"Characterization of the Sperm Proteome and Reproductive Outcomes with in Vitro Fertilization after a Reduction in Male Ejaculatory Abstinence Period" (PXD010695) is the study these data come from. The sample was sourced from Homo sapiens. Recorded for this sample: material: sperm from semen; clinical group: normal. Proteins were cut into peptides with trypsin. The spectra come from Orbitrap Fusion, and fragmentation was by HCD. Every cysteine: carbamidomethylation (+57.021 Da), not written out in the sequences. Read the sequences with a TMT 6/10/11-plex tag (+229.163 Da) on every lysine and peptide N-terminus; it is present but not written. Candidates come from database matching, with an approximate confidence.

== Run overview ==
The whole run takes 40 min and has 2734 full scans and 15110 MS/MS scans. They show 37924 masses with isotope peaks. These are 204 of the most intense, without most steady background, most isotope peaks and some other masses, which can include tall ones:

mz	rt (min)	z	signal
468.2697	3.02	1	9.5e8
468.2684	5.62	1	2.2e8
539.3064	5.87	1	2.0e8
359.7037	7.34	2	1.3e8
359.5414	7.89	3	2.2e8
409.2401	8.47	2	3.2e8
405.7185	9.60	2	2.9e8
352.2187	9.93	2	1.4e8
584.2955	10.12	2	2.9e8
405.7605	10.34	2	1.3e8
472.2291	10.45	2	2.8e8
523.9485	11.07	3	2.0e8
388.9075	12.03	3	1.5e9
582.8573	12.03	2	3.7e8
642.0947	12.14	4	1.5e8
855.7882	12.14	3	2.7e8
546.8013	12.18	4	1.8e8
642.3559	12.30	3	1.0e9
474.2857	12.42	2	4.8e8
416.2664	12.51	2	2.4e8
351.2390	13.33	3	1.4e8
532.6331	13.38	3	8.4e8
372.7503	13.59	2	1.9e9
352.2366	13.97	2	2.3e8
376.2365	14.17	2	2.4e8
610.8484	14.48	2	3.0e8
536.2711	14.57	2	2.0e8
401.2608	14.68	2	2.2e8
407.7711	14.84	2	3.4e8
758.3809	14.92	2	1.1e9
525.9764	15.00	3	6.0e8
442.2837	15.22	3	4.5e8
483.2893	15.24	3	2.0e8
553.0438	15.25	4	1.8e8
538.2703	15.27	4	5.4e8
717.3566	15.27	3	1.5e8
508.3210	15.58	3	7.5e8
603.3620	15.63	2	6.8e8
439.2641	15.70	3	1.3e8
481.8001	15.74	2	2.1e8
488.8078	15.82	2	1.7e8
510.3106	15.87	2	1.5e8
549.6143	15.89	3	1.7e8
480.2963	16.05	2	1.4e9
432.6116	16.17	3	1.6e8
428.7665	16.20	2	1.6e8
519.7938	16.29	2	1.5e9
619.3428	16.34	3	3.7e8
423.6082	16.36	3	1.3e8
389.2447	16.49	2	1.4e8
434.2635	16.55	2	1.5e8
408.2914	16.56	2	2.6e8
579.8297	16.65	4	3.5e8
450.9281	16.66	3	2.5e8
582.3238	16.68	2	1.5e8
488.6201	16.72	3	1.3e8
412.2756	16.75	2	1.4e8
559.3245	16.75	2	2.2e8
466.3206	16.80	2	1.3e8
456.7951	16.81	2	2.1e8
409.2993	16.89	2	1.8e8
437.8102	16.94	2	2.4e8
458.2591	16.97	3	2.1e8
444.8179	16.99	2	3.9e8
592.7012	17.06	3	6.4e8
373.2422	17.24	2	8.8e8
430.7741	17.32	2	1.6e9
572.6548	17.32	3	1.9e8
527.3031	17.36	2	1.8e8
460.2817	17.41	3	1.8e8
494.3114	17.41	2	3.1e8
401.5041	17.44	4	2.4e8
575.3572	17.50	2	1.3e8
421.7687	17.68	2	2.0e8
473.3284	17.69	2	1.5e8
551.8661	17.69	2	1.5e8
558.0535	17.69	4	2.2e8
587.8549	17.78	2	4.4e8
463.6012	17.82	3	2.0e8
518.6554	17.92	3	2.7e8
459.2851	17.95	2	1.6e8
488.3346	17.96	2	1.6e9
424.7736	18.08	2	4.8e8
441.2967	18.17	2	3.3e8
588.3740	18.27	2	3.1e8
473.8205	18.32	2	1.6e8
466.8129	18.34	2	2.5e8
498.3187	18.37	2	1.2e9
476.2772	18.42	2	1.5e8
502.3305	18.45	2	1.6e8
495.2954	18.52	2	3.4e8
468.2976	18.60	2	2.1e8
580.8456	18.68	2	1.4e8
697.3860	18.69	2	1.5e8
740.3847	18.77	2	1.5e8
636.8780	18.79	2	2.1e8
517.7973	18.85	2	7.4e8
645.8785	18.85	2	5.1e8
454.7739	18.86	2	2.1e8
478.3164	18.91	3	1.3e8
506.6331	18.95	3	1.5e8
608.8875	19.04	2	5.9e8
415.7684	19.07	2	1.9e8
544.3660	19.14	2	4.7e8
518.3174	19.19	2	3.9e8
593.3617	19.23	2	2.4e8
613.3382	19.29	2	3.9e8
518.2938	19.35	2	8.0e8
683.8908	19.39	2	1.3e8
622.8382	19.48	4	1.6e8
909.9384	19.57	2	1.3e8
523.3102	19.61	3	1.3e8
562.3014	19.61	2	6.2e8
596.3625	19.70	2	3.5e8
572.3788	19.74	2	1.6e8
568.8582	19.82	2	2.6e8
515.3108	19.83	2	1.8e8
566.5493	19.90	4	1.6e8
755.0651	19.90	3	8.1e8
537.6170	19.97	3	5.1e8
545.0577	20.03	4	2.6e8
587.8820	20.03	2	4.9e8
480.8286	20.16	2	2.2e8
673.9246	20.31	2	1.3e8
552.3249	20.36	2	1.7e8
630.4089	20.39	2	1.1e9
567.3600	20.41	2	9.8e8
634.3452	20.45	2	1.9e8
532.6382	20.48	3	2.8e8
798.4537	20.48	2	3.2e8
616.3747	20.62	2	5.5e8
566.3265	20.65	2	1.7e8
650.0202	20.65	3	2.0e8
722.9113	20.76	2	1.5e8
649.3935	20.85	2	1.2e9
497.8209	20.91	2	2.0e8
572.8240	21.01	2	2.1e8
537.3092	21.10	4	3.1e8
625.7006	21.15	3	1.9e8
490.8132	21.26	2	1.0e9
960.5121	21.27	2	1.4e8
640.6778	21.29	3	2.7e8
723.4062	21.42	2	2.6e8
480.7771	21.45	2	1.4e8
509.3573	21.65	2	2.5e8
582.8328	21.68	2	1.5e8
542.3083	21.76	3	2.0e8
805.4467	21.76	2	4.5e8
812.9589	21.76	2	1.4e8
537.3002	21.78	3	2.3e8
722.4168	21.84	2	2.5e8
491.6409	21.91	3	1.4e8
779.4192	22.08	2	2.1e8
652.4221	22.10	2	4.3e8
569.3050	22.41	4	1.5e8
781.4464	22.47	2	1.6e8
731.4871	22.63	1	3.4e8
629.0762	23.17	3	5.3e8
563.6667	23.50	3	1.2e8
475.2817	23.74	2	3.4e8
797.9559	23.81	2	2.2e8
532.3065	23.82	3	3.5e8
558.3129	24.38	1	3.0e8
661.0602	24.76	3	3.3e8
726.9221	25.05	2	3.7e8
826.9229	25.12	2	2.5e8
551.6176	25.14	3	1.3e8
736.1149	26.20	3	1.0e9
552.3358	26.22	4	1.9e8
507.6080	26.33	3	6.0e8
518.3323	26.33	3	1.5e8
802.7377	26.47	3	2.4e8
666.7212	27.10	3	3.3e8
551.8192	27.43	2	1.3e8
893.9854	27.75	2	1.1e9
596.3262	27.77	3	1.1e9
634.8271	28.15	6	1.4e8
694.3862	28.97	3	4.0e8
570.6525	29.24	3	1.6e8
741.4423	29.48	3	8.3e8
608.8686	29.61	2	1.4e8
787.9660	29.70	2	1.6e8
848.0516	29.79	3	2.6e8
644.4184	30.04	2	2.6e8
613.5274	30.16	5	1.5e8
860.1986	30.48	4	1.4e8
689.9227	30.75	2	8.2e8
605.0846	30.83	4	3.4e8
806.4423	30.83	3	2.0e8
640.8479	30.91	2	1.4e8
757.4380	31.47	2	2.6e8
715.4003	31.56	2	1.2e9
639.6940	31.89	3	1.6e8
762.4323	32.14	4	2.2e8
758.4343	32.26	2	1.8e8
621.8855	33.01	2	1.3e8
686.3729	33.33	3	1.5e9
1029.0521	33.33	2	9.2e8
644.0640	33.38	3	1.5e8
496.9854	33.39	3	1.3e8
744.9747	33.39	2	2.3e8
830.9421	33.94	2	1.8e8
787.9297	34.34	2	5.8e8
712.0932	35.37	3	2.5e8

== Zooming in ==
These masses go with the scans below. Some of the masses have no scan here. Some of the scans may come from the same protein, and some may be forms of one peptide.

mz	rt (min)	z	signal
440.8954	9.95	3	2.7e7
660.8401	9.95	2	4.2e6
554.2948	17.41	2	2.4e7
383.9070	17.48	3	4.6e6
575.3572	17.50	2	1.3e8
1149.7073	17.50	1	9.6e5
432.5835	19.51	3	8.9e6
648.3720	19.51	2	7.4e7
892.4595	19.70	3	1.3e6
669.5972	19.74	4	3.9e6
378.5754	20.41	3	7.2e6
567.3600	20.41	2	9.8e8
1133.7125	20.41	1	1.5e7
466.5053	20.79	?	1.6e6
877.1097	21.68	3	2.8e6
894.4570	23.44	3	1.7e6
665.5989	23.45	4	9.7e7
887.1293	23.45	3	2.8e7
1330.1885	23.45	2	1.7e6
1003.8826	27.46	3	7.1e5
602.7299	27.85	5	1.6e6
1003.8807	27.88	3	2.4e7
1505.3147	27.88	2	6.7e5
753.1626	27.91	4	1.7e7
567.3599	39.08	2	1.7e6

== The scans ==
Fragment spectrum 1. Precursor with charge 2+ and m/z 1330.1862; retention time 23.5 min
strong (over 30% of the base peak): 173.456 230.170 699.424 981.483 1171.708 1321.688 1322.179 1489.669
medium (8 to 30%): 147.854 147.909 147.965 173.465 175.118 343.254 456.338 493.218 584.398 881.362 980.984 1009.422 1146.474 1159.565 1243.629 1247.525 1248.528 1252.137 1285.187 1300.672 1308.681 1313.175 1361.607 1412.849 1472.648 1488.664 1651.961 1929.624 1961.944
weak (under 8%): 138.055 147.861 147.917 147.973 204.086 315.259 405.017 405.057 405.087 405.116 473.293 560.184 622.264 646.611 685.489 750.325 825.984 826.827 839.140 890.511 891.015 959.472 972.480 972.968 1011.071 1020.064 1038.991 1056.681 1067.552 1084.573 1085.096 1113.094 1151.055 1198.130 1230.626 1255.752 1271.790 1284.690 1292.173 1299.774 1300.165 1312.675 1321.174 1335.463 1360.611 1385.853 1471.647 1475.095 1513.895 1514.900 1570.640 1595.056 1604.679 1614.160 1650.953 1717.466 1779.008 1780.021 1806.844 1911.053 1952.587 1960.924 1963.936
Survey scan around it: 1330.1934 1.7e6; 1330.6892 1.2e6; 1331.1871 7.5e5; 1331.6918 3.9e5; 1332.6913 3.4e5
Marked peaks: 175.12 y1; 230.17 intact tag; 315.26 a1; 343.25 b1; 456.34 b2; 493.22 y4; 584.40 b3; 622.26 y5; 699.42 b4; 750.33 y6; 825.98 b10++; 881.36 y7; 972.48 y14-NH3++; 980.98 y14++; 981.48 y14++ 13C; 1009.42 y8; 1056.68 b5; 1146.47 y9; 1171.71 b6; 1247.53 y10; 1248.53 y10 13C; 1299.77 b7; 1321.17 precursor-H2O++; 1321.69 precursor-NH3++; 1322.18 precursor-NH3++ 13C; 1360.61 y11; 1361.61 y11 13C; 1412.85 b8; 1471.65 y12-NH3; 1472.65 y12-NH3 13C; 1488.66 y12; 1489.67 y12 13C; 1513.90 b9; 1514.90 b9 13C; 1650.95 b10; 1651.96 b10 13C; 1779.01 b11; 1780.02 b11 13C; 1960.92 y14
Possible identities:
- LLQDKDQLTHQMQEGTCR | near certain, 99%
Source protein: Tektin-5 (TEKT5, Q96M29)

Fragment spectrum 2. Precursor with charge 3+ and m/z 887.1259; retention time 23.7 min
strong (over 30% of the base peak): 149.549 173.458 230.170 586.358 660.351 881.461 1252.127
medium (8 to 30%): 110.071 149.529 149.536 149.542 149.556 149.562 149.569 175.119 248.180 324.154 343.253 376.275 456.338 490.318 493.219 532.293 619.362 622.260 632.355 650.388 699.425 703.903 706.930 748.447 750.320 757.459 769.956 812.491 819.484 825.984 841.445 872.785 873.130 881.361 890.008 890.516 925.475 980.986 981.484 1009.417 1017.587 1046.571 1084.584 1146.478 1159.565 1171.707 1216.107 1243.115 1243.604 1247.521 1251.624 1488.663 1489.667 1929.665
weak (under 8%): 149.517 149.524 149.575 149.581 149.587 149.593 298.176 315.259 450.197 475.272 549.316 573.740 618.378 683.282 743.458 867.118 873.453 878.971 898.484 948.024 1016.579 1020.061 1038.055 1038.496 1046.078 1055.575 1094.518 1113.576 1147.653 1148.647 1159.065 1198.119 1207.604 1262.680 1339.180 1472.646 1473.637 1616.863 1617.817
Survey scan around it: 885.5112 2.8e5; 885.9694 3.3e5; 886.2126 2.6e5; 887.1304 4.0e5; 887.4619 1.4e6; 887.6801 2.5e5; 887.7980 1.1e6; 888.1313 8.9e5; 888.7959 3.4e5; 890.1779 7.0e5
Same neutral mass as scan 1, at another charge and at about the same time. Recurring here: scan 1's y5, y6, y7, y8, y9, y10, y12 and y14++.
Marked peaks: 110.07 Imm-H; 175.12 y1; 230.17 intact tag; 315.26 a1; 343.25 b1; 456.34 b2; 493.22 y4; 573.74 y9++; 586.36 b6++; 622.26 y5; 650.39 b7++; 699.43 b4; 706.93 b8++; 748.45 b9-H2O++; 750.32 y6; 757.46 b9++; 825.98 b10++; 881.36 y7; 881.46 precursor-NH3+++; 890.01 b11++; 890.52 b11++ 13C; 980.99 y14++; 981.48 y14++ 13C; 1009.42 y8; 1038.50 y15++; 1146.48 y9; 1159.07 y17++; 1171.71 b6; 1247.52 y10; 1488.66 y12; 1489.67 y12 13C
Possible identities:
- LLQDKDQLTHQMQEGTCR | near certain, 99%
Source protein: Tektin-5 (TEKT5, Q96M29)

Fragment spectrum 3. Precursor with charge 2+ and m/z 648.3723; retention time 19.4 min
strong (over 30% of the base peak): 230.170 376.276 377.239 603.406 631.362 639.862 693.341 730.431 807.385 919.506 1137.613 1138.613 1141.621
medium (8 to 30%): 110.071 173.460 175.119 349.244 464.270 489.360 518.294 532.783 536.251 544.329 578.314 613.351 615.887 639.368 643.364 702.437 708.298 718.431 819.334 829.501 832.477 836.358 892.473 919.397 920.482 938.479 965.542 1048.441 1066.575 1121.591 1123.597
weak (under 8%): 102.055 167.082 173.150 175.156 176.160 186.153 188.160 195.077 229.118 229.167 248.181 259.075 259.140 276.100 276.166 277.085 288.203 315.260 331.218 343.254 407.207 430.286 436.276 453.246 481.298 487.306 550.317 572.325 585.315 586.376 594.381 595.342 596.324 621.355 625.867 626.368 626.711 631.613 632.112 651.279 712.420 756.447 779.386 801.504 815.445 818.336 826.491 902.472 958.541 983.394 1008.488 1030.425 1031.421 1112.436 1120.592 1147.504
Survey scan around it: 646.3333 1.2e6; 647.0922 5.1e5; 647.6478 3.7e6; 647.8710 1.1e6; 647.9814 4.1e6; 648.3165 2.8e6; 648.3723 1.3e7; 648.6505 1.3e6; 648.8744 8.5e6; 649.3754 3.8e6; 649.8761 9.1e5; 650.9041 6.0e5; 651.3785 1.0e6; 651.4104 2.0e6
Marked peaks: 230.17 intact tag; 349.24 a1; 376.28 y1; 377.24 b1; 436.28 a2; 464.27 b2; 489.36 y2; 550.32 a3; 578.31 b3; 586.38 y3-NH3; 603.41 y3; 639.37 precursor-H2O++; 639.86 precursor-NH3++; 693.34 b4; 718.43 y4; 779.39 a5; 807.39 b5; 815.45 y5-NH3; 832.48 y5; 919.51 y6
Possible identities:
- FSNDNIK | near certain, 99%
Source protein: Tektin-5 (TEKT5, Q96M29)
Another precursor seems to contribute: ISGGSVVEMQGDEM[Oxidation]TR (3+), giving 175.12 y1; 276.17 y2; 430.29 b2; 487.31 b3; 544.33 b4; 631.36 b5; 730.43 b6; 829.50 b7; 958.54 b8; 983.39 y8; 1112.44 y9

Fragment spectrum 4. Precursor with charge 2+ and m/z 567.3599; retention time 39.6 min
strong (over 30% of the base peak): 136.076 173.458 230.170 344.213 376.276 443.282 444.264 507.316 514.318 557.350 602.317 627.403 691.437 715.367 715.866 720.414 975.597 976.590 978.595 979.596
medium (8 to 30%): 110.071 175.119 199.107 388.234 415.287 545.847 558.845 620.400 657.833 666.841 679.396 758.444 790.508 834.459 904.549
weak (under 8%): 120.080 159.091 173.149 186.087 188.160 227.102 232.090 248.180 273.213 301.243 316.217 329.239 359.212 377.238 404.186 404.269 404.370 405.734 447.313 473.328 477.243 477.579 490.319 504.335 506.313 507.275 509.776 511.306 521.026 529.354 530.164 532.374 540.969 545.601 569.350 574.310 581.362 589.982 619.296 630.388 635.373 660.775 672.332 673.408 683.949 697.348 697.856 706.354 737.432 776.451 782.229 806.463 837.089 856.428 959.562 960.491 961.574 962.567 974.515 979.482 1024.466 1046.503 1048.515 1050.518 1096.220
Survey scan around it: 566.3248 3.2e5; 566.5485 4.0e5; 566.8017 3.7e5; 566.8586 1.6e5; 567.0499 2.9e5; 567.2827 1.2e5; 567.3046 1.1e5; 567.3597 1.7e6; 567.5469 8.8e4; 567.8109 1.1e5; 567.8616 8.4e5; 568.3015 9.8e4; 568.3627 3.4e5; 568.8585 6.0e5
Marked peaks: 230.17 intact tag; 273.21 a1; 376.28 y1; 415.29 a3; 443.28 b3; 507.32 y2; 514.32 b4; 558.85 precursor-NH3++; 620.40 y3; 627.40 b5; 691.44 y4; 758.44 b6
Possible identities:
- AAAALMK | likely, 70%
Source protein: Inactive rhomboid protein 1 (RHBDF1, Q96CC6), if the peptide is right

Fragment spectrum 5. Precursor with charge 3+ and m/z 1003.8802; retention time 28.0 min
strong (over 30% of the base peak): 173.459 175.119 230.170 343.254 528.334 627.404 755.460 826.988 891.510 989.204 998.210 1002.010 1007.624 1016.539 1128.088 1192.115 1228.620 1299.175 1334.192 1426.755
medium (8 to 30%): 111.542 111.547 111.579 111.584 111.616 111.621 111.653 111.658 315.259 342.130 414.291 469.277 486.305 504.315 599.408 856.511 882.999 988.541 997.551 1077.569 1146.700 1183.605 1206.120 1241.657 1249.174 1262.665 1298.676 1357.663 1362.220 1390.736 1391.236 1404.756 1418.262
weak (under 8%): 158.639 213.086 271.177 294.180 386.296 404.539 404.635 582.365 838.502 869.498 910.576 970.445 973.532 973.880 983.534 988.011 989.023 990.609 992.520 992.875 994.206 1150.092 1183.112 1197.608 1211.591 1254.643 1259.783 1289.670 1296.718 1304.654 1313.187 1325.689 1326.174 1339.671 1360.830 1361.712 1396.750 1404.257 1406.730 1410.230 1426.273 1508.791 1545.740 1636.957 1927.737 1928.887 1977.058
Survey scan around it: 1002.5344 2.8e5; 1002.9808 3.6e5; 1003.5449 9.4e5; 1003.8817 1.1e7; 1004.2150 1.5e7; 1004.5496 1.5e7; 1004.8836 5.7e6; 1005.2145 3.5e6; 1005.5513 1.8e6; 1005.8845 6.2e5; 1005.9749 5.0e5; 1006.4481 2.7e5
Marked peaks: 175.12 y1; 213.09 PD internal; 230.17 intact tag; 271.18 y2-NH3; 315.26 a1; 342.13 PDE internal; 343.25 b1; 386.30 a2; 414.29 b2; 469.28 y4-NH3; 486.31 y4; 504.32 y9++; 528.33 b3; 582.37 y10++; 599.41 a4; 627.40 b4; 755.46 b5; 826.99 y15++; 838.50 b6-H2O; 856.51 b6; 883.00 y16-NH3++; 891.51 y16++; 910.58 y8; 988.54 y18-H2O++; 990.61 y9-NH3; 997.55 y18++; 998.21 precursor-NH3+++; 1002.01 b16++; 1007.62 y9; 1016.54 b7; 1077.57 y19++; 1128.09 y20++; 1146.70 y10-NH3; 1183.11 y21-H2O++; 1183.61 y21-NH3++; 1192.12 y21++; 1197.61 b20-NH3++; 1206.12 b20++; 1211.59 b9-NH3; 1228.62 b9; 1241.66 y22++; 1259.78 y11-NH3; 1262.67 b21++; 1289.67 y23-H2O++; 1298.68 y23++; 1299.18 y23++ 13C; 1325.69 y24-NH3++; 1334.19 y24++; 1357.66 b10; 1360.83 y12-NH3; 1361.71 b23++; 1362.22 b23++ 13C; 1418.26 b24++; 1545.74 b12; 1977.06 y18-NH3
Possible identities:
- IANVQTCPDESTSTLRPPTILPTLR | near certain, 99%
Source protein: Tektin-5 (TEKT5, Q96M29)

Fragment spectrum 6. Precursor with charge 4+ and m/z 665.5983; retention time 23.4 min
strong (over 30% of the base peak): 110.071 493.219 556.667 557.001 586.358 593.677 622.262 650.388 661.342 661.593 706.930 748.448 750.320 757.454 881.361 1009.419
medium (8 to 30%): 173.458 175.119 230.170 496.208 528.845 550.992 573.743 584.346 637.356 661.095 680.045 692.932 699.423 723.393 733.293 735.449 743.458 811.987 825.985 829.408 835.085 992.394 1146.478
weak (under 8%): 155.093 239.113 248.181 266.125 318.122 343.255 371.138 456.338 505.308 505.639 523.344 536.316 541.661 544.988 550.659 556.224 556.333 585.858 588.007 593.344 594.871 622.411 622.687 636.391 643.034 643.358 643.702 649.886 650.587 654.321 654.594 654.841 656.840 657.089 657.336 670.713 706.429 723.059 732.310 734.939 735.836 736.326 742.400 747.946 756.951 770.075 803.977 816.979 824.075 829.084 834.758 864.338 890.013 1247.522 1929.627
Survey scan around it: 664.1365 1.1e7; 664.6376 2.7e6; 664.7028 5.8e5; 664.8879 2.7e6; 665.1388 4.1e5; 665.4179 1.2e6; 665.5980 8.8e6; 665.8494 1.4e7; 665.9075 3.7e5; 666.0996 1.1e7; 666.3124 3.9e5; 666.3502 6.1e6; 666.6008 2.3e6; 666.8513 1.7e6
Same neutral mass as scan 1, at another charge and at about the same time. Recurring here: that scan's y1, y4, y5, y6, y7, y8, y9 and y10.
Marked peaks: 110.07 Imm-H; 175.12 y1; 230.17 intact tag; 239.11 TH internal; 266.13 HQ internal; 318.12 y2-NH3; 343.26 b1; 456.34 b2; 493.22 y4; 496.21 y8-H2O++; 528.85 b5++; 550.99 b10+++; 573.74 y9++; 586.36 b6++; 593.68 b11+++; 622.26 y5; 637.36 b12+++; 650.39 b7++; 654.32 y14+++; 661.10 precursor-H2O++++; 661.34 precursor-NH3++++; 661.59 precursor-NH3++++ 13C; 680.05 b13+++; 699.42 b4; 706.93 b8++; 723.06 b14+++; 723.39 b14+++ 13C; 732.31 y6-H2O; 733.29 y6-NH3; 735.84 y12-H2O++; 736.33 y12-NH3++; 748.45 b9-H2O++; 750.32 y6; 757.45 b9++; 816.98 b10-H2O++; 825.99 b10++; 829.08 b17+++; 864.34 y7-NH3; 881.36 y7; 890.01 b11++; 992.39 y8-NH3; 1009.42 y8; 1146.48 y9; 1247.52 y10
Possible identities:
- LLQDKDQLTHQMQEGTCR | near certain, 99%
Source protein: Tektin-5 (TEKT5, Q96M29)

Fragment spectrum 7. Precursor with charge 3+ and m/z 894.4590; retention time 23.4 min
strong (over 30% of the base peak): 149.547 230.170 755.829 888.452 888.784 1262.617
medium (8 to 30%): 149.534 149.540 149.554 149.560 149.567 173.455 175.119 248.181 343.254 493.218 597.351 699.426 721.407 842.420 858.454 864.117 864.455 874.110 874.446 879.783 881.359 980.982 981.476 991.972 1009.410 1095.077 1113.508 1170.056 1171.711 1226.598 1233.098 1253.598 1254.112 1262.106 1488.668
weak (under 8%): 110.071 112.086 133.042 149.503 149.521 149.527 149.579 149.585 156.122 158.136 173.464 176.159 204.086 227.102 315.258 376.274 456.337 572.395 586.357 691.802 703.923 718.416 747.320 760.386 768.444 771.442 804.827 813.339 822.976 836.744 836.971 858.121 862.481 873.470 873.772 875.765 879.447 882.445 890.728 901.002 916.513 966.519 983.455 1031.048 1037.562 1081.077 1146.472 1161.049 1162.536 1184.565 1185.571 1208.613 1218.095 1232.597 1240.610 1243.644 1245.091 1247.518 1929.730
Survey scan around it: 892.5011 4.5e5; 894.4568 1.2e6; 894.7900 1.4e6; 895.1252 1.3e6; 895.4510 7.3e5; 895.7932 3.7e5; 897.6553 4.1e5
Marked peaks: -
Possible identities: no reliable match

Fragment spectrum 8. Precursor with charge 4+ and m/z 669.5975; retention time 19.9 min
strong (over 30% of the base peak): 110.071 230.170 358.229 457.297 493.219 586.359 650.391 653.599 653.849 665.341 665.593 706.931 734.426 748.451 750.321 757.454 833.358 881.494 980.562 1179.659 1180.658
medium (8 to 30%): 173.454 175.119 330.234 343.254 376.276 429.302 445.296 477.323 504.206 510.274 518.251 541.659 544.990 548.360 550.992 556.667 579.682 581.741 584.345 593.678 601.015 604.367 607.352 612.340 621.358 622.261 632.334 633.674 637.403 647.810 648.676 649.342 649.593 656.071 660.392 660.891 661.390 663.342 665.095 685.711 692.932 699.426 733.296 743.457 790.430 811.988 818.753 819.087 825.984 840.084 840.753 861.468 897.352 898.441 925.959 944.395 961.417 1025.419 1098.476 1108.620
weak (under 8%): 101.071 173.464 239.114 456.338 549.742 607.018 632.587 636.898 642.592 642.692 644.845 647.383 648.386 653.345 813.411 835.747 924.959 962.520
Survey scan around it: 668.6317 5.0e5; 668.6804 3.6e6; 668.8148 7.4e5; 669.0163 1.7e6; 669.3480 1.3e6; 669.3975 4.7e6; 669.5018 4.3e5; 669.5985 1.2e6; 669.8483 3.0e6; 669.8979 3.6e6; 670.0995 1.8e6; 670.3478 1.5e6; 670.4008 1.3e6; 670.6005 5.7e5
Against scan 6, this peptide measures about 16.00 Da heavier. Shared peaks include scan 6's b9++, b10++, b10+++, b11+++, y1, y4, y5 and y6. Moved by the same mass, divided by the ion's charge: that scan's b12+++ to 642.69, y7 to 897.35, y8 to 1025.42, y9++ to 581.74.
Marked peaks: 101.07 Imm-Q; 110.07 Imm-H; 175.12 y1; 230.17 intact tag; 343.25 b1; 456.34 b2; 493.22 y4; 504.21 y8-H2O++; 549.74 y9-CH4SO++; 550.99 b10+++; 581.74 y9++; 586.36 b6++; 593.68 b11+++; 622.26 y5; 642.69 b12+++; 650.39 b7++; 653.60 precursor-CH4SO++++; 653.85 precursor-CH4SO++++ 13C; 665.10 precursor-H2O++++; 665.34 precursor-NH3++++; 665.59 precursor-NH3++++ 13C; 699.43 b4; 706.93 b8++; 733.30 y6-NH3; 748.45 b9-H2O++; 750.32 y6; 757.45 b9++; 825.98 b10++; 833.36 y7-CH4SO; 881.49 b11-NH3++; 897.35 y7; 961.42 y8-CH4SO; 1025.42 y8; 1098.48 y9-CH4SO
Possible identities:
- LLQDKDQLTHQM[Oxidation]QEGTCR | near certain, 99%
Source protein: Tektin-5 (TEKT5, Q96M29)
Another precursor seems to contribute: QVFGEATK (2+), giving 376.28 y1; 457.30 b2; 477.32 y2; 548.36 y3; 604.37 b3; 661.39 b4; 734.43 y5; 790.43 b5; 861.47 b6; 962.52 b7; 980.56 y7

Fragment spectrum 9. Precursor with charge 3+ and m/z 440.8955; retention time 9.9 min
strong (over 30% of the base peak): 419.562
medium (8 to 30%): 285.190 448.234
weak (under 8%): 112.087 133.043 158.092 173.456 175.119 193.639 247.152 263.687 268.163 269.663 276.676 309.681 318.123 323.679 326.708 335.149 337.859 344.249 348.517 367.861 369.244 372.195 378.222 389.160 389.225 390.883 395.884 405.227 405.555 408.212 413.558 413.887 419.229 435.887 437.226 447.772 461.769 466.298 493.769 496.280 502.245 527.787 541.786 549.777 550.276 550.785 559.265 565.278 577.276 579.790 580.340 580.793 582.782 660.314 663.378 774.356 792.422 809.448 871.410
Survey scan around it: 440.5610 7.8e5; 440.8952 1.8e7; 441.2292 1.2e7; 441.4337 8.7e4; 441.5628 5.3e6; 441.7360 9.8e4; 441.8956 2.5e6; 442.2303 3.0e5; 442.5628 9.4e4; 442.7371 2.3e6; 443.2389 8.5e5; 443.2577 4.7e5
Marked peaks: 112.09 Imm-R-NH3; 133.04 Imm-C(cam); 158.09 y1-NH3; 175.12 y1; 193.64 b1++; 318.12 y2-NH3; 335.15 y2; 419.56 precursor-CH4SO+++; 437.23 b5++; 448.23 y3; 466.30 b2-NH3; 493.77 b6++; 559.27 y4-H2O; 577.28 y4; 580.34 b3-NH3; 660.31 y5-CH4SO; 774.36 y6-CH4SO; 809.45 b5-CH4SO; 871.41 y7-CH4SO
Possible identities:
- RPNM[Oxidation]ELCR | near certain, 99%
Source protein: Tektin-5 (TEKT5, Q96M29) (or a close relative)

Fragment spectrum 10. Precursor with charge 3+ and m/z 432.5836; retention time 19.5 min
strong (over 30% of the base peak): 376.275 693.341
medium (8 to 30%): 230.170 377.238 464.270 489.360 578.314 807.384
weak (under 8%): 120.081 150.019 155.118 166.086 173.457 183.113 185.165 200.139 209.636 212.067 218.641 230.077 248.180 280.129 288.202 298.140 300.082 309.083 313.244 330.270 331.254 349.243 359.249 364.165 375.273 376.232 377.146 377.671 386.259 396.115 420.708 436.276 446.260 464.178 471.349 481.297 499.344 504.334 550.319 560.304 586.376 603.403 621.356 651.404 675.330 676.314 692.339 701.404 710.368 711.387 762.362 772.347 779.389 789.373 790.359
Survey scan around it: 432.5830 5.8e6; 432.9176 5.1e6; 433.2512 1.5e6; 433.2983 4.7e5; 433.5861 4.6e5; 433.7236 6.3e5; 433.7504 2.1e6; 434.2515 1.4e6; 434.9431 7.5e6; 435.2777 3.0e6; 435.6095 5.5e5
The same neutral mass as scan 3, in a different charge state and at about the same time. Recurring here: that scan's b1, b2, b3, b4, b5, y1, y2 and y3.
Marked peaks: 120.08 Imm-F; 230.08 ND internal; 230.17 intact tag; 349.24 a1; 359.25 y1-NH3; 376.28 y1; 377.24 b1; 436.28 a2; 446.26 b2-H2O; 464.27 b2; 471.35 y2-H2O; 489.36 y2; 550.32 a3; 560.30 b3-H2O; 578.31 b3; 586.38 y3-NH3; 603.40 y3; 675.33 b4-H2O; 676.31 b4-NH3; 693.34 b4; 701.40 y4-NH3; 779.39 a5; 789.37 b5-H2O; 790.36 b5-NH3; 807.38 b5
Possible identities:
- FSNDNIK | near certain, 99%
Source protein: Tektin-5 (TEKT5, Q96M29)

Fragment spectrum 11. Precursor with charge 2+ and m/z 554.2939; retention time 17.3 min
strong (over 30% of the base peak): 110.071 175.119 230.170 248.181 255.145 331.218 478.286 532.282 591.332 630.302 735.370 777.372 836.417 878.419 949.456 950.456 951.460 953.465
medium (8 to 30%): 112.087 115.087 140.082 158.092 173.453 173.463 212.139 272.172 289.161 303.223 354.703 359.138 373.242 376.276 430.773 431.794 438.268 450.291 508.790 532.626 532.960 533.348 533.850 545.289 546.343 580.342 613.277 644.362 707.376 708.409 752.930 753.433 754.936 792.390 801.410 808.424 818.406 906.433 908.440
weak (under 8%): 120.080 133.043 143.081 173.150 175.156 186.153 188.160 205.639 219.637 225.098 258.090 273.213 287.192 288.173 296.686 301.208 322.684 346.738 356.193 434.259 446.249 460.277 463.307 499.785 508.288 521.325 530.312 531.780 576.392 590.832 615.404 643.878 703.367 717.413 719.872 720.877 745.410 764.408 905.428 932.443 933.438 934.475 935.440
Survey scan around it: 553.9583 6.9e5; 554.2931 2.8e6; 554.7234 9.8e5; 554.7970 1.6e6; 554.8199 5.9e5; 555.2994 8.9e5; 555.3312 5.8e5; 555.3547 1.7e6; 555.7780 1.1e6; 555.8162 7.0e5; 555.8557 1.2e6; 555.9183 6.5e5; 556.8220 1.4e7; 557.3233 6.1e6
Marked peaks: 112.09 Imm-R-NH3; 120.08 Imm-F; 133.04 Imm-C(cam); 158.09 y1-NH3; 175.12 y1; 230.17 intact tag; 255.15 y2-NH3; 272.17 y2; 303.22 a1; 331.22 b1; 356.19 y3-NH3; 359.14 PCT internal; 450.29 a2; 460.28 b2-H2O; 478.29 b2; 545.29 precursor-H2O++; 613.28 y5-NH3; 630.30 y5; 707.38 a4; 735.37 b4; 777.37 y6; 808.42 a5; 818.41 b5-H2O; 836.42 b5
Possible identities:
- TFPCTPR | very likely, 95%
Source protein: Tektin-5 (TEKT5, Q96M29)

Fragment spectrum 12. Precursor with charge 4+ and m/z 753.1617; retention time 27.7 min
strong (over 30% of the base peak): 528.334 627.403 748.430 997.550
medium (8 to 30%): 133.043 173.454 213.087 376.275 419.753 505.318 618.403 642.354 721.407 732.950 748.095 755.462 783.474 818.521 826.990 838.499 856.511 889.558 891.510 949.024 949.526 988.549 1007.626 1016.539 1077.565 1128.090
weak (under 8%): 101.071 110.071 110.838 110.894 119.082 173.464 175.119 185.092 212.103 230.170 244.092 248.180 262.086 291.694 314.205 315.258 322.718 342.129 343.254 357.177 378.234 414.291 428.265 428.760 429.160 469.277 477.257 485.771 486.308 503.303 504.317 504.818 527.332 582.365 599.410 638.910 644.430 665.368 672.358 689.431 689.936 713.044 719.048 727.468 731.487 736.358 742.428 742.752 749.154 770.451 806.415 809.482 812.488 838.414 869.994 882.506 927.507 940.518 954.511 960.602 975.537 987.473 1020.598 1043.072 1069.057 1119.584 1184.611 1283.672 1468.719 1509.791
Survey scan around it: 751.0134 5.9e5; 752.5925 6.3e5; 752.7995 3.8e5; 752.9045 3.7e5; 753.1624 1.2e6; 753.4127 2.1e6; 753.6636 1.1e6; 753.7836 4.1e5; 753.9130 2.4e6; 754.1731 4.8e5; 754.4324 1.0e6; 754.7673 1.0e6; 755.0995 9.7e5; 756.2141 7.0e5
The same neutral mass as scan 5, at another charge and at about the same time. Shared peaks include that scan's y9, y9++, y10++, y15++, y16++, y18++, y19++ and y20++.
Marked peaks: 101.07 Imm-Q; 133.04 Imm-C(cam); 175.12 y1; 185.09 PD-CO internal; 213.09 PD internal; 230.17 intact tag; 262.09 TC internal; 315.26 a1; 342.13 PDE internal; 343.25 b1; 414.29 b2; 429.16 PDES internal; 469.28 y4-NH3; 486.31 y4; 504.32 y9++; 504.82 y9++ 13C; 528.33 b3; 582.37 y10++; 599.41 a4; 627.40 b4; 638.91 y11++; 665.37 y18+++; 689.43 y12++; 689.94 y12++ 13C; 727.47 a5; 732.95 y13++; 755.46 b5; 783.47 y14++; 826.99 y15++; 838.50 b6-H2O; 856.51 b6; 882.51 y16-H2O++; 891.51 y16++; 940.52 y17-NH3++; 949.02 y17++; 949.53 y17++ 13C; 988.55 y18-H2O++; 997.55 y18++; 1007.63 y9; 1016.54 b7; 1069.06 y19-NH3++; 1077.57 y19++; 1119.58 y20-NH3++; 1128.09 y20++
Possible identities:
- IANVQTCPDESTSTLRPPTILPTLR | near certain, 99%
Source protein: Tektin-5 (TEKT5, Q96M29)

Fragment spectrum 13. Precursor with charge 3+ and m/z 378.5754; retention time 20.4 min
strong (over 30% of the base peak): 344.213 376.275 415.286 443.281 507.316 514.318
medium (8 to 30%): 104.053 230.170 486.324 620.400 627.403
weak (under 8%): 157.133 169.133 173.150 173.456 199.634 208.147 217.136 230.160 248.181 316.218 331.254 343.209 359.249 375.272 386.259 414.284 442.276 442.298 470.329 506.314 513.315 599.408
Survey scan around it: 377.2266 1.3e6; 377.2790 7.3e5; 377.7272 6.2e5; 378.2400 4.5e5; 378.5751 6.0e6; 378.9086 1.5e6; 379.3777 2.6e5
Marked peaks: 104.05 Imm-M; 230.17 intact tag; 359.25 y1-NH3; 376.28 y1; 415.29 a3; 443.28 b3; 486.32 a4; 507.32 y2; 514.32 b4; 599.41 a5; 620.40 y3; 627.40 b5
Possible identities:
- AAAALMK | very likely, 95%
Source protein: Inactive rhomboid protein 1 (RHBDF1, Q96CC6)

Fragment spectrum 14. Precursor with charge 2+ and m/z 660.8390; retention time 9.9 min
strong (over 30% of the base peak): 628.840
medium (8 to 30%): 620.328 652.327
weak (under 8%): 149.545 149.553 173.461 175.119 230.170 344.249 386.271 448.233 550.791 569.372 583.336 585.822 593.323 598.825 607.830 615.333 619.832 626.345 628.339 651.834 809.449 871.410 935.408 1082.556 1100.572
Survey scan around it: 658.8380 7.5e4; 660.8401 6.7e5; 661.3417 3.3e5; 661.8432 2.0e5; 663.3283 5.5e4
Marked peaks: 175.12 y1; 230.17 intact tag; 386.27 b1; 448.23 y3; 569.37 a3; 628.84 precursor-CH4SO++; 651.83 precursor-H2O++; 652.33 precursor-NH3++; 809.45 b5-CH4SO; 871.41 y7-CH4SO; 935.41 y7; 1082.56 b7-CH4SO
Possible identities:
- RPNM[Oxidation]ELCR | very likely, 90%
Source protein: Tektin-5 (TEKT5, Q96M29) (or a close relative)

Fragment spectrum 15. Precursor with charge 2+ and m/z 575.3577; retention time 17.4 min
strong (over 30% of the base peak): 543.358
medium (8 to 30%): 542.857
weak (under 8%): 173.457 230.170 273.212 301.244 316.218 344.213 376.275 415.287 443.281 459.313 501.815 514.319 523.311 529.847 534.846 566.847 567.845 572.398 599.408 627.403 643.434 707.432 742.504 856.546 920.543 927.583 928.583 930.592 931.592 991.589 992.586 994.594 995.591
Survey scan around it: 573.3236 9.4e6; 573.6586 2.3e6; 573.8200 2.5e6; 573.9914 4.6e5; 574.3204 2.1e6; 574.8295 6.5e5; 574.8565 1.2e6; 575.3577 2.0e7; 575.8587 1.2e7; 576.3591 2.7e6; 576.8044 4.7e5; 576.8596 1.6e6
Compared with scan 13, the neutral mass is about 16.00 Da heavier. Recurring here: scan 13's b3, b4, b5 and y1. Moved by the same mass: scan 13's y2 to 523.31.
Marked peaks: 230.17 intact tag; 273.21 a1; 376.28 y1; 415.29 a3; 443.28 b3; 459.31 y2-CH4SO; 514.32 b4; 523.31 y2; 543.36 precursor-CH4SO++; 566.85 precursor-NH3++; 572.40 y3-CH4SO; 599.41 a5; 627.40 b5; 643.43 y4-CH4SO; 707.43 y4
Possible identities:
- AAAALM[Oxidation]K | very likely, 90%
Source protein: Inactive rhomboid protein 1 (RHBDF1, Q96CC6)

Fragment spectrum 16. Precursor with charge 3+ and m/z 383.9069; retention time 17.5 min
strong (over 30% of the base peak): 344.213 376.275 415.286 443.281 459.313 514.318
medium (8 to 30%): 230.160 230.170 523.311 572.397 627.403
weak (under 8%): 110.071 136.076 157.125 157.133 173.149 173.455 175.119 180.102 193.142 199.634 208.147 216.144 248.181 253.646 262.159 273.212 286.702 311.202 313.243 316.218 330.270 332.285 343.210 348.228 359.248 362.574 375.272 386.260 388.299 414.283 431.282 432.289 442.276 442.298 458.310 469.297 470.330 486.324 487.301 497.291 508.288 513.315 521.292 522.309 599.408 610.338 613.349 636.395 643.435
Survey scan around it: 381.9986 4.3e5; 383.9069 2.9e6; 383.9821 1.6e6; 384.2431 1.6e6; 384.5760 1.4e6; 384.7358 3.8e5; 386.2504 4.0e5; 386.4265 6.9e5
Same neutral mass as scan 15, in a different charge state and at about the same time. Recurring here: that scan's b3, b4, b5, y1 and y2.
Marked peaks: 230.16 y2-CH4SO++; 230.17 intact tag; 253.65 y2-NH3++; 262.16 y2++; 273.21 a1; 359.25 y1-NH3; 362.57 precursor-CH4SO+++; 376.28 y1; 415.29 a3; 443.28 b3; 459.31 y2-CH4SO; 486.32 a4; 514.32 b4; 523.31 y2; 572.40 y3-CH4SO; 599.41 a5; 627.40 b5; 636.40 y3; 643.44 y4-CH4SO
Possible identities:
- AAAALM[Oxidation]K | very likely, 85%
Source protein: Inactive rhomboid protein 1 (RHBDF1, Q96CC6)

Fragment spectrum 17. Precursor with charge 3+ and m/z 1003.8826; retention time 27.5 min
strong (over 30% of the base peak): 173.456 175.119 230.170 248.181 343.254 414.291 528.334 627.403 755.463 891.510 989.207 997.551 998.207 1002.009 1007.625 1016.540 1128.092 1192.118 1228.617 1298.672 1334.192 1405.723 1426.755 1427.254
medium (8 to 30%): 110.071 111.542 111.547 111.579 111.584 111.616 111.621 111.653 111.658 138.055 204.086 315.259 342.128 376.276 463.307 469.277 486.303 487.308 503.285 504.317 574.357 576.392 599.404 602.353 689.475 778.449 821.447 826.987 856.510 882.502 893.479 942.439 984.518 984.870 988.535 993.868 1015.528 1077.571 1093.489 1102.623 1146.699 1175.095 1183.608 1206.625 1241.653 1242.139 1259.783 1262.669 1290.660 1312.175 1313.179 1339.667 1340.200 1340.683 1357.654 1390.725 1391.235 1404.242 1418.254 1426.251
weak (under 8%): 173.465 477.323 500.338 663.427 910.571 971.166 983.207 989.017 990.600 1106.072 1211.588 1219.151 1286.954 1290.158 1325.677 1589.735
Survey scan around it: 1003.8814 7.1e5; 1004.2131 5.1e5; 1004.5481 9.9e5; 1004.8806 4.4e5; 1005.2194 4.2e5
Same precursor as scan 5. The peaks in common include scan 5's y16++, y18++, y19++, y20++, y21++, y22++, y23++ and y24++.
Marked peaks: 175.12 y1; 230.17 intact tag; 315.26 a1; 342.13 PDE internal; 343.25 b1; 414.29 b2; 469.28 y4-NH3; 486.30 y4; 500.34 a3; 504.32 y9++; 528.33 b3; 599.40 a4; 627.40 b4; 755.46 b5; 826.99 y15++; 856.51 b6; 882.50 y16-H2O++; 891.51 y16++; 910.57 y8; 988.54 y18-H2O++; 990.60 y9-NH3; 997.55 y18++; 998.21 precursor-NH3+++; 1002.01 b16++; 1007.63 y9; 1016.54 b7; 1077.57 y19++; 1128.09 y20++; 1146.70 y10-NH3; 1183.61 y21-NH3++; 1192.12 y21++; 1211.59 b9-NH3; 1228.62 b9; 1241.65 y22++; 1259.78 y11-NH3; 1262.67 b21++; 1290.16 y23-NH3++; 1290.66 y23-NH3++ 13C; 1298.67 y23++; 1325.68 y24-NH3++; 1334.19 y24++; 1357.65 b10; 1418.25 b24++
Possible identities:
- IANVQTCPDESTSTLRPPTILPTLR | near certain, 99%
Source protein: Tektin-5 (TEKT5, Q96M29)

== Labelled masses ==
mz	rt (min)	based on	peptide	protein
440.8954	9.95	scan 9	RPNM[Oxidation]ELCR	TEKT5 (or a close relative)
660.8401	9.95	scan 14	RPNM[Oxidation]ELCR	TEKT5 (or a close relative)
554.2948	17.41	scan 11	TFPCTPR	TEKT5
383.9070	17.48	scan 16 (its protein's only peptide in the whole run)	AAAALM[Oxidation]K	RHBDF1 (rests on one peptide)
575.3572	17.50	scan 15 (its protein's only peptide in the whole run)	AAAALM[Oxidation]K	RHBDF1 (rests on one peptide)
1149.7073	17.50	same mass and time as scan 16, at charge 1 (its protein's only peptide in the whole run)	AAAALM[Oxidation]K	RHBDF1 (rests on one peptide)
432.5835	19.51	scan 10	FSNDNIK	TEKT5
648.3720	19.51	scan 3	FSNDNIK	TEKT5
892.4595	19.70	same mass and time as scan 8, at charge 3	LLQDKDQLTHQM[Oxidation]QEGTCR	TEKT5
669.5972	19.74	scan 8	LLQDKDQLTHQM[Oxidation]QEGTCR	TEKT5
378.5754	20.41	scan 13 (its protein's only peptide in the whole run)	AAAALMK	RHBDF1 (rests on one peptide)
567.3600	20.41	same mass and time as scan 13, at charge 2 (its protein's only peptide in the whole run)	AAAALMK	RHBDF1 (rests on one peptide)
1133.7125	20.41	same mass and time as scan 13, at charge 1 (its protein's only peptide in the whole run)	AAAALMK	RHBDF1 (rests on one peptide)
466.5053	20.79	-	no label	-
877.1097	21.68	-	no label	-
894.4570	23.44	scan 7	no label	-
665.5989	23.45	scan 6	LLQDKDQLTHQMQEGTCR	TEKT5
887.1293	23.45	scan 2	LLQDKDQLTHQMQEGTCR	TEKT5
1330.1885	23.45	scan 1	LLQDKDQLTHQMQEGTCR	TEKT5
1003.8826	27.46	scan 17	IANVQTCPDESTSTLRPPTILPTLR	TEKT5
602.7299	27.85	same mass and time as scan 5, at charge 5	IANVQTCPDESTSTLRPPTILPTLR	TEKT5
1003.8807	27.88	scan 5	IANVQTCPDESTSTLRPPTILPTLR	TEKT5
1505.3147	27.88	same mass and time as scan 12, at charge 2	IANVQTCPDESTSTLRPPTILPTLR	TEKT5
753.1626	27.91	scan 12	IANVQTCPDESTSTLRPPTILPTLR	TEKT5
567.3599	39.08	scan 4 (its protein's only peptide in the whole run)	AAAALMK (uncertain)	RHBDF1, if the peptide is right (rests on one peptide)

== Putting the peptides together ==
- Scans 1, 2, 3, 5, 6, 8, 9, 10, 11, 12, 14 and 17: 5 peptides of Tektin-5 (TEKT5, Q96M29). These scans cover residues 58-82, 122-139, 298-304, 401-408 and 474-480 of its 485 residues. 1 of the peptides could also come from a close relative.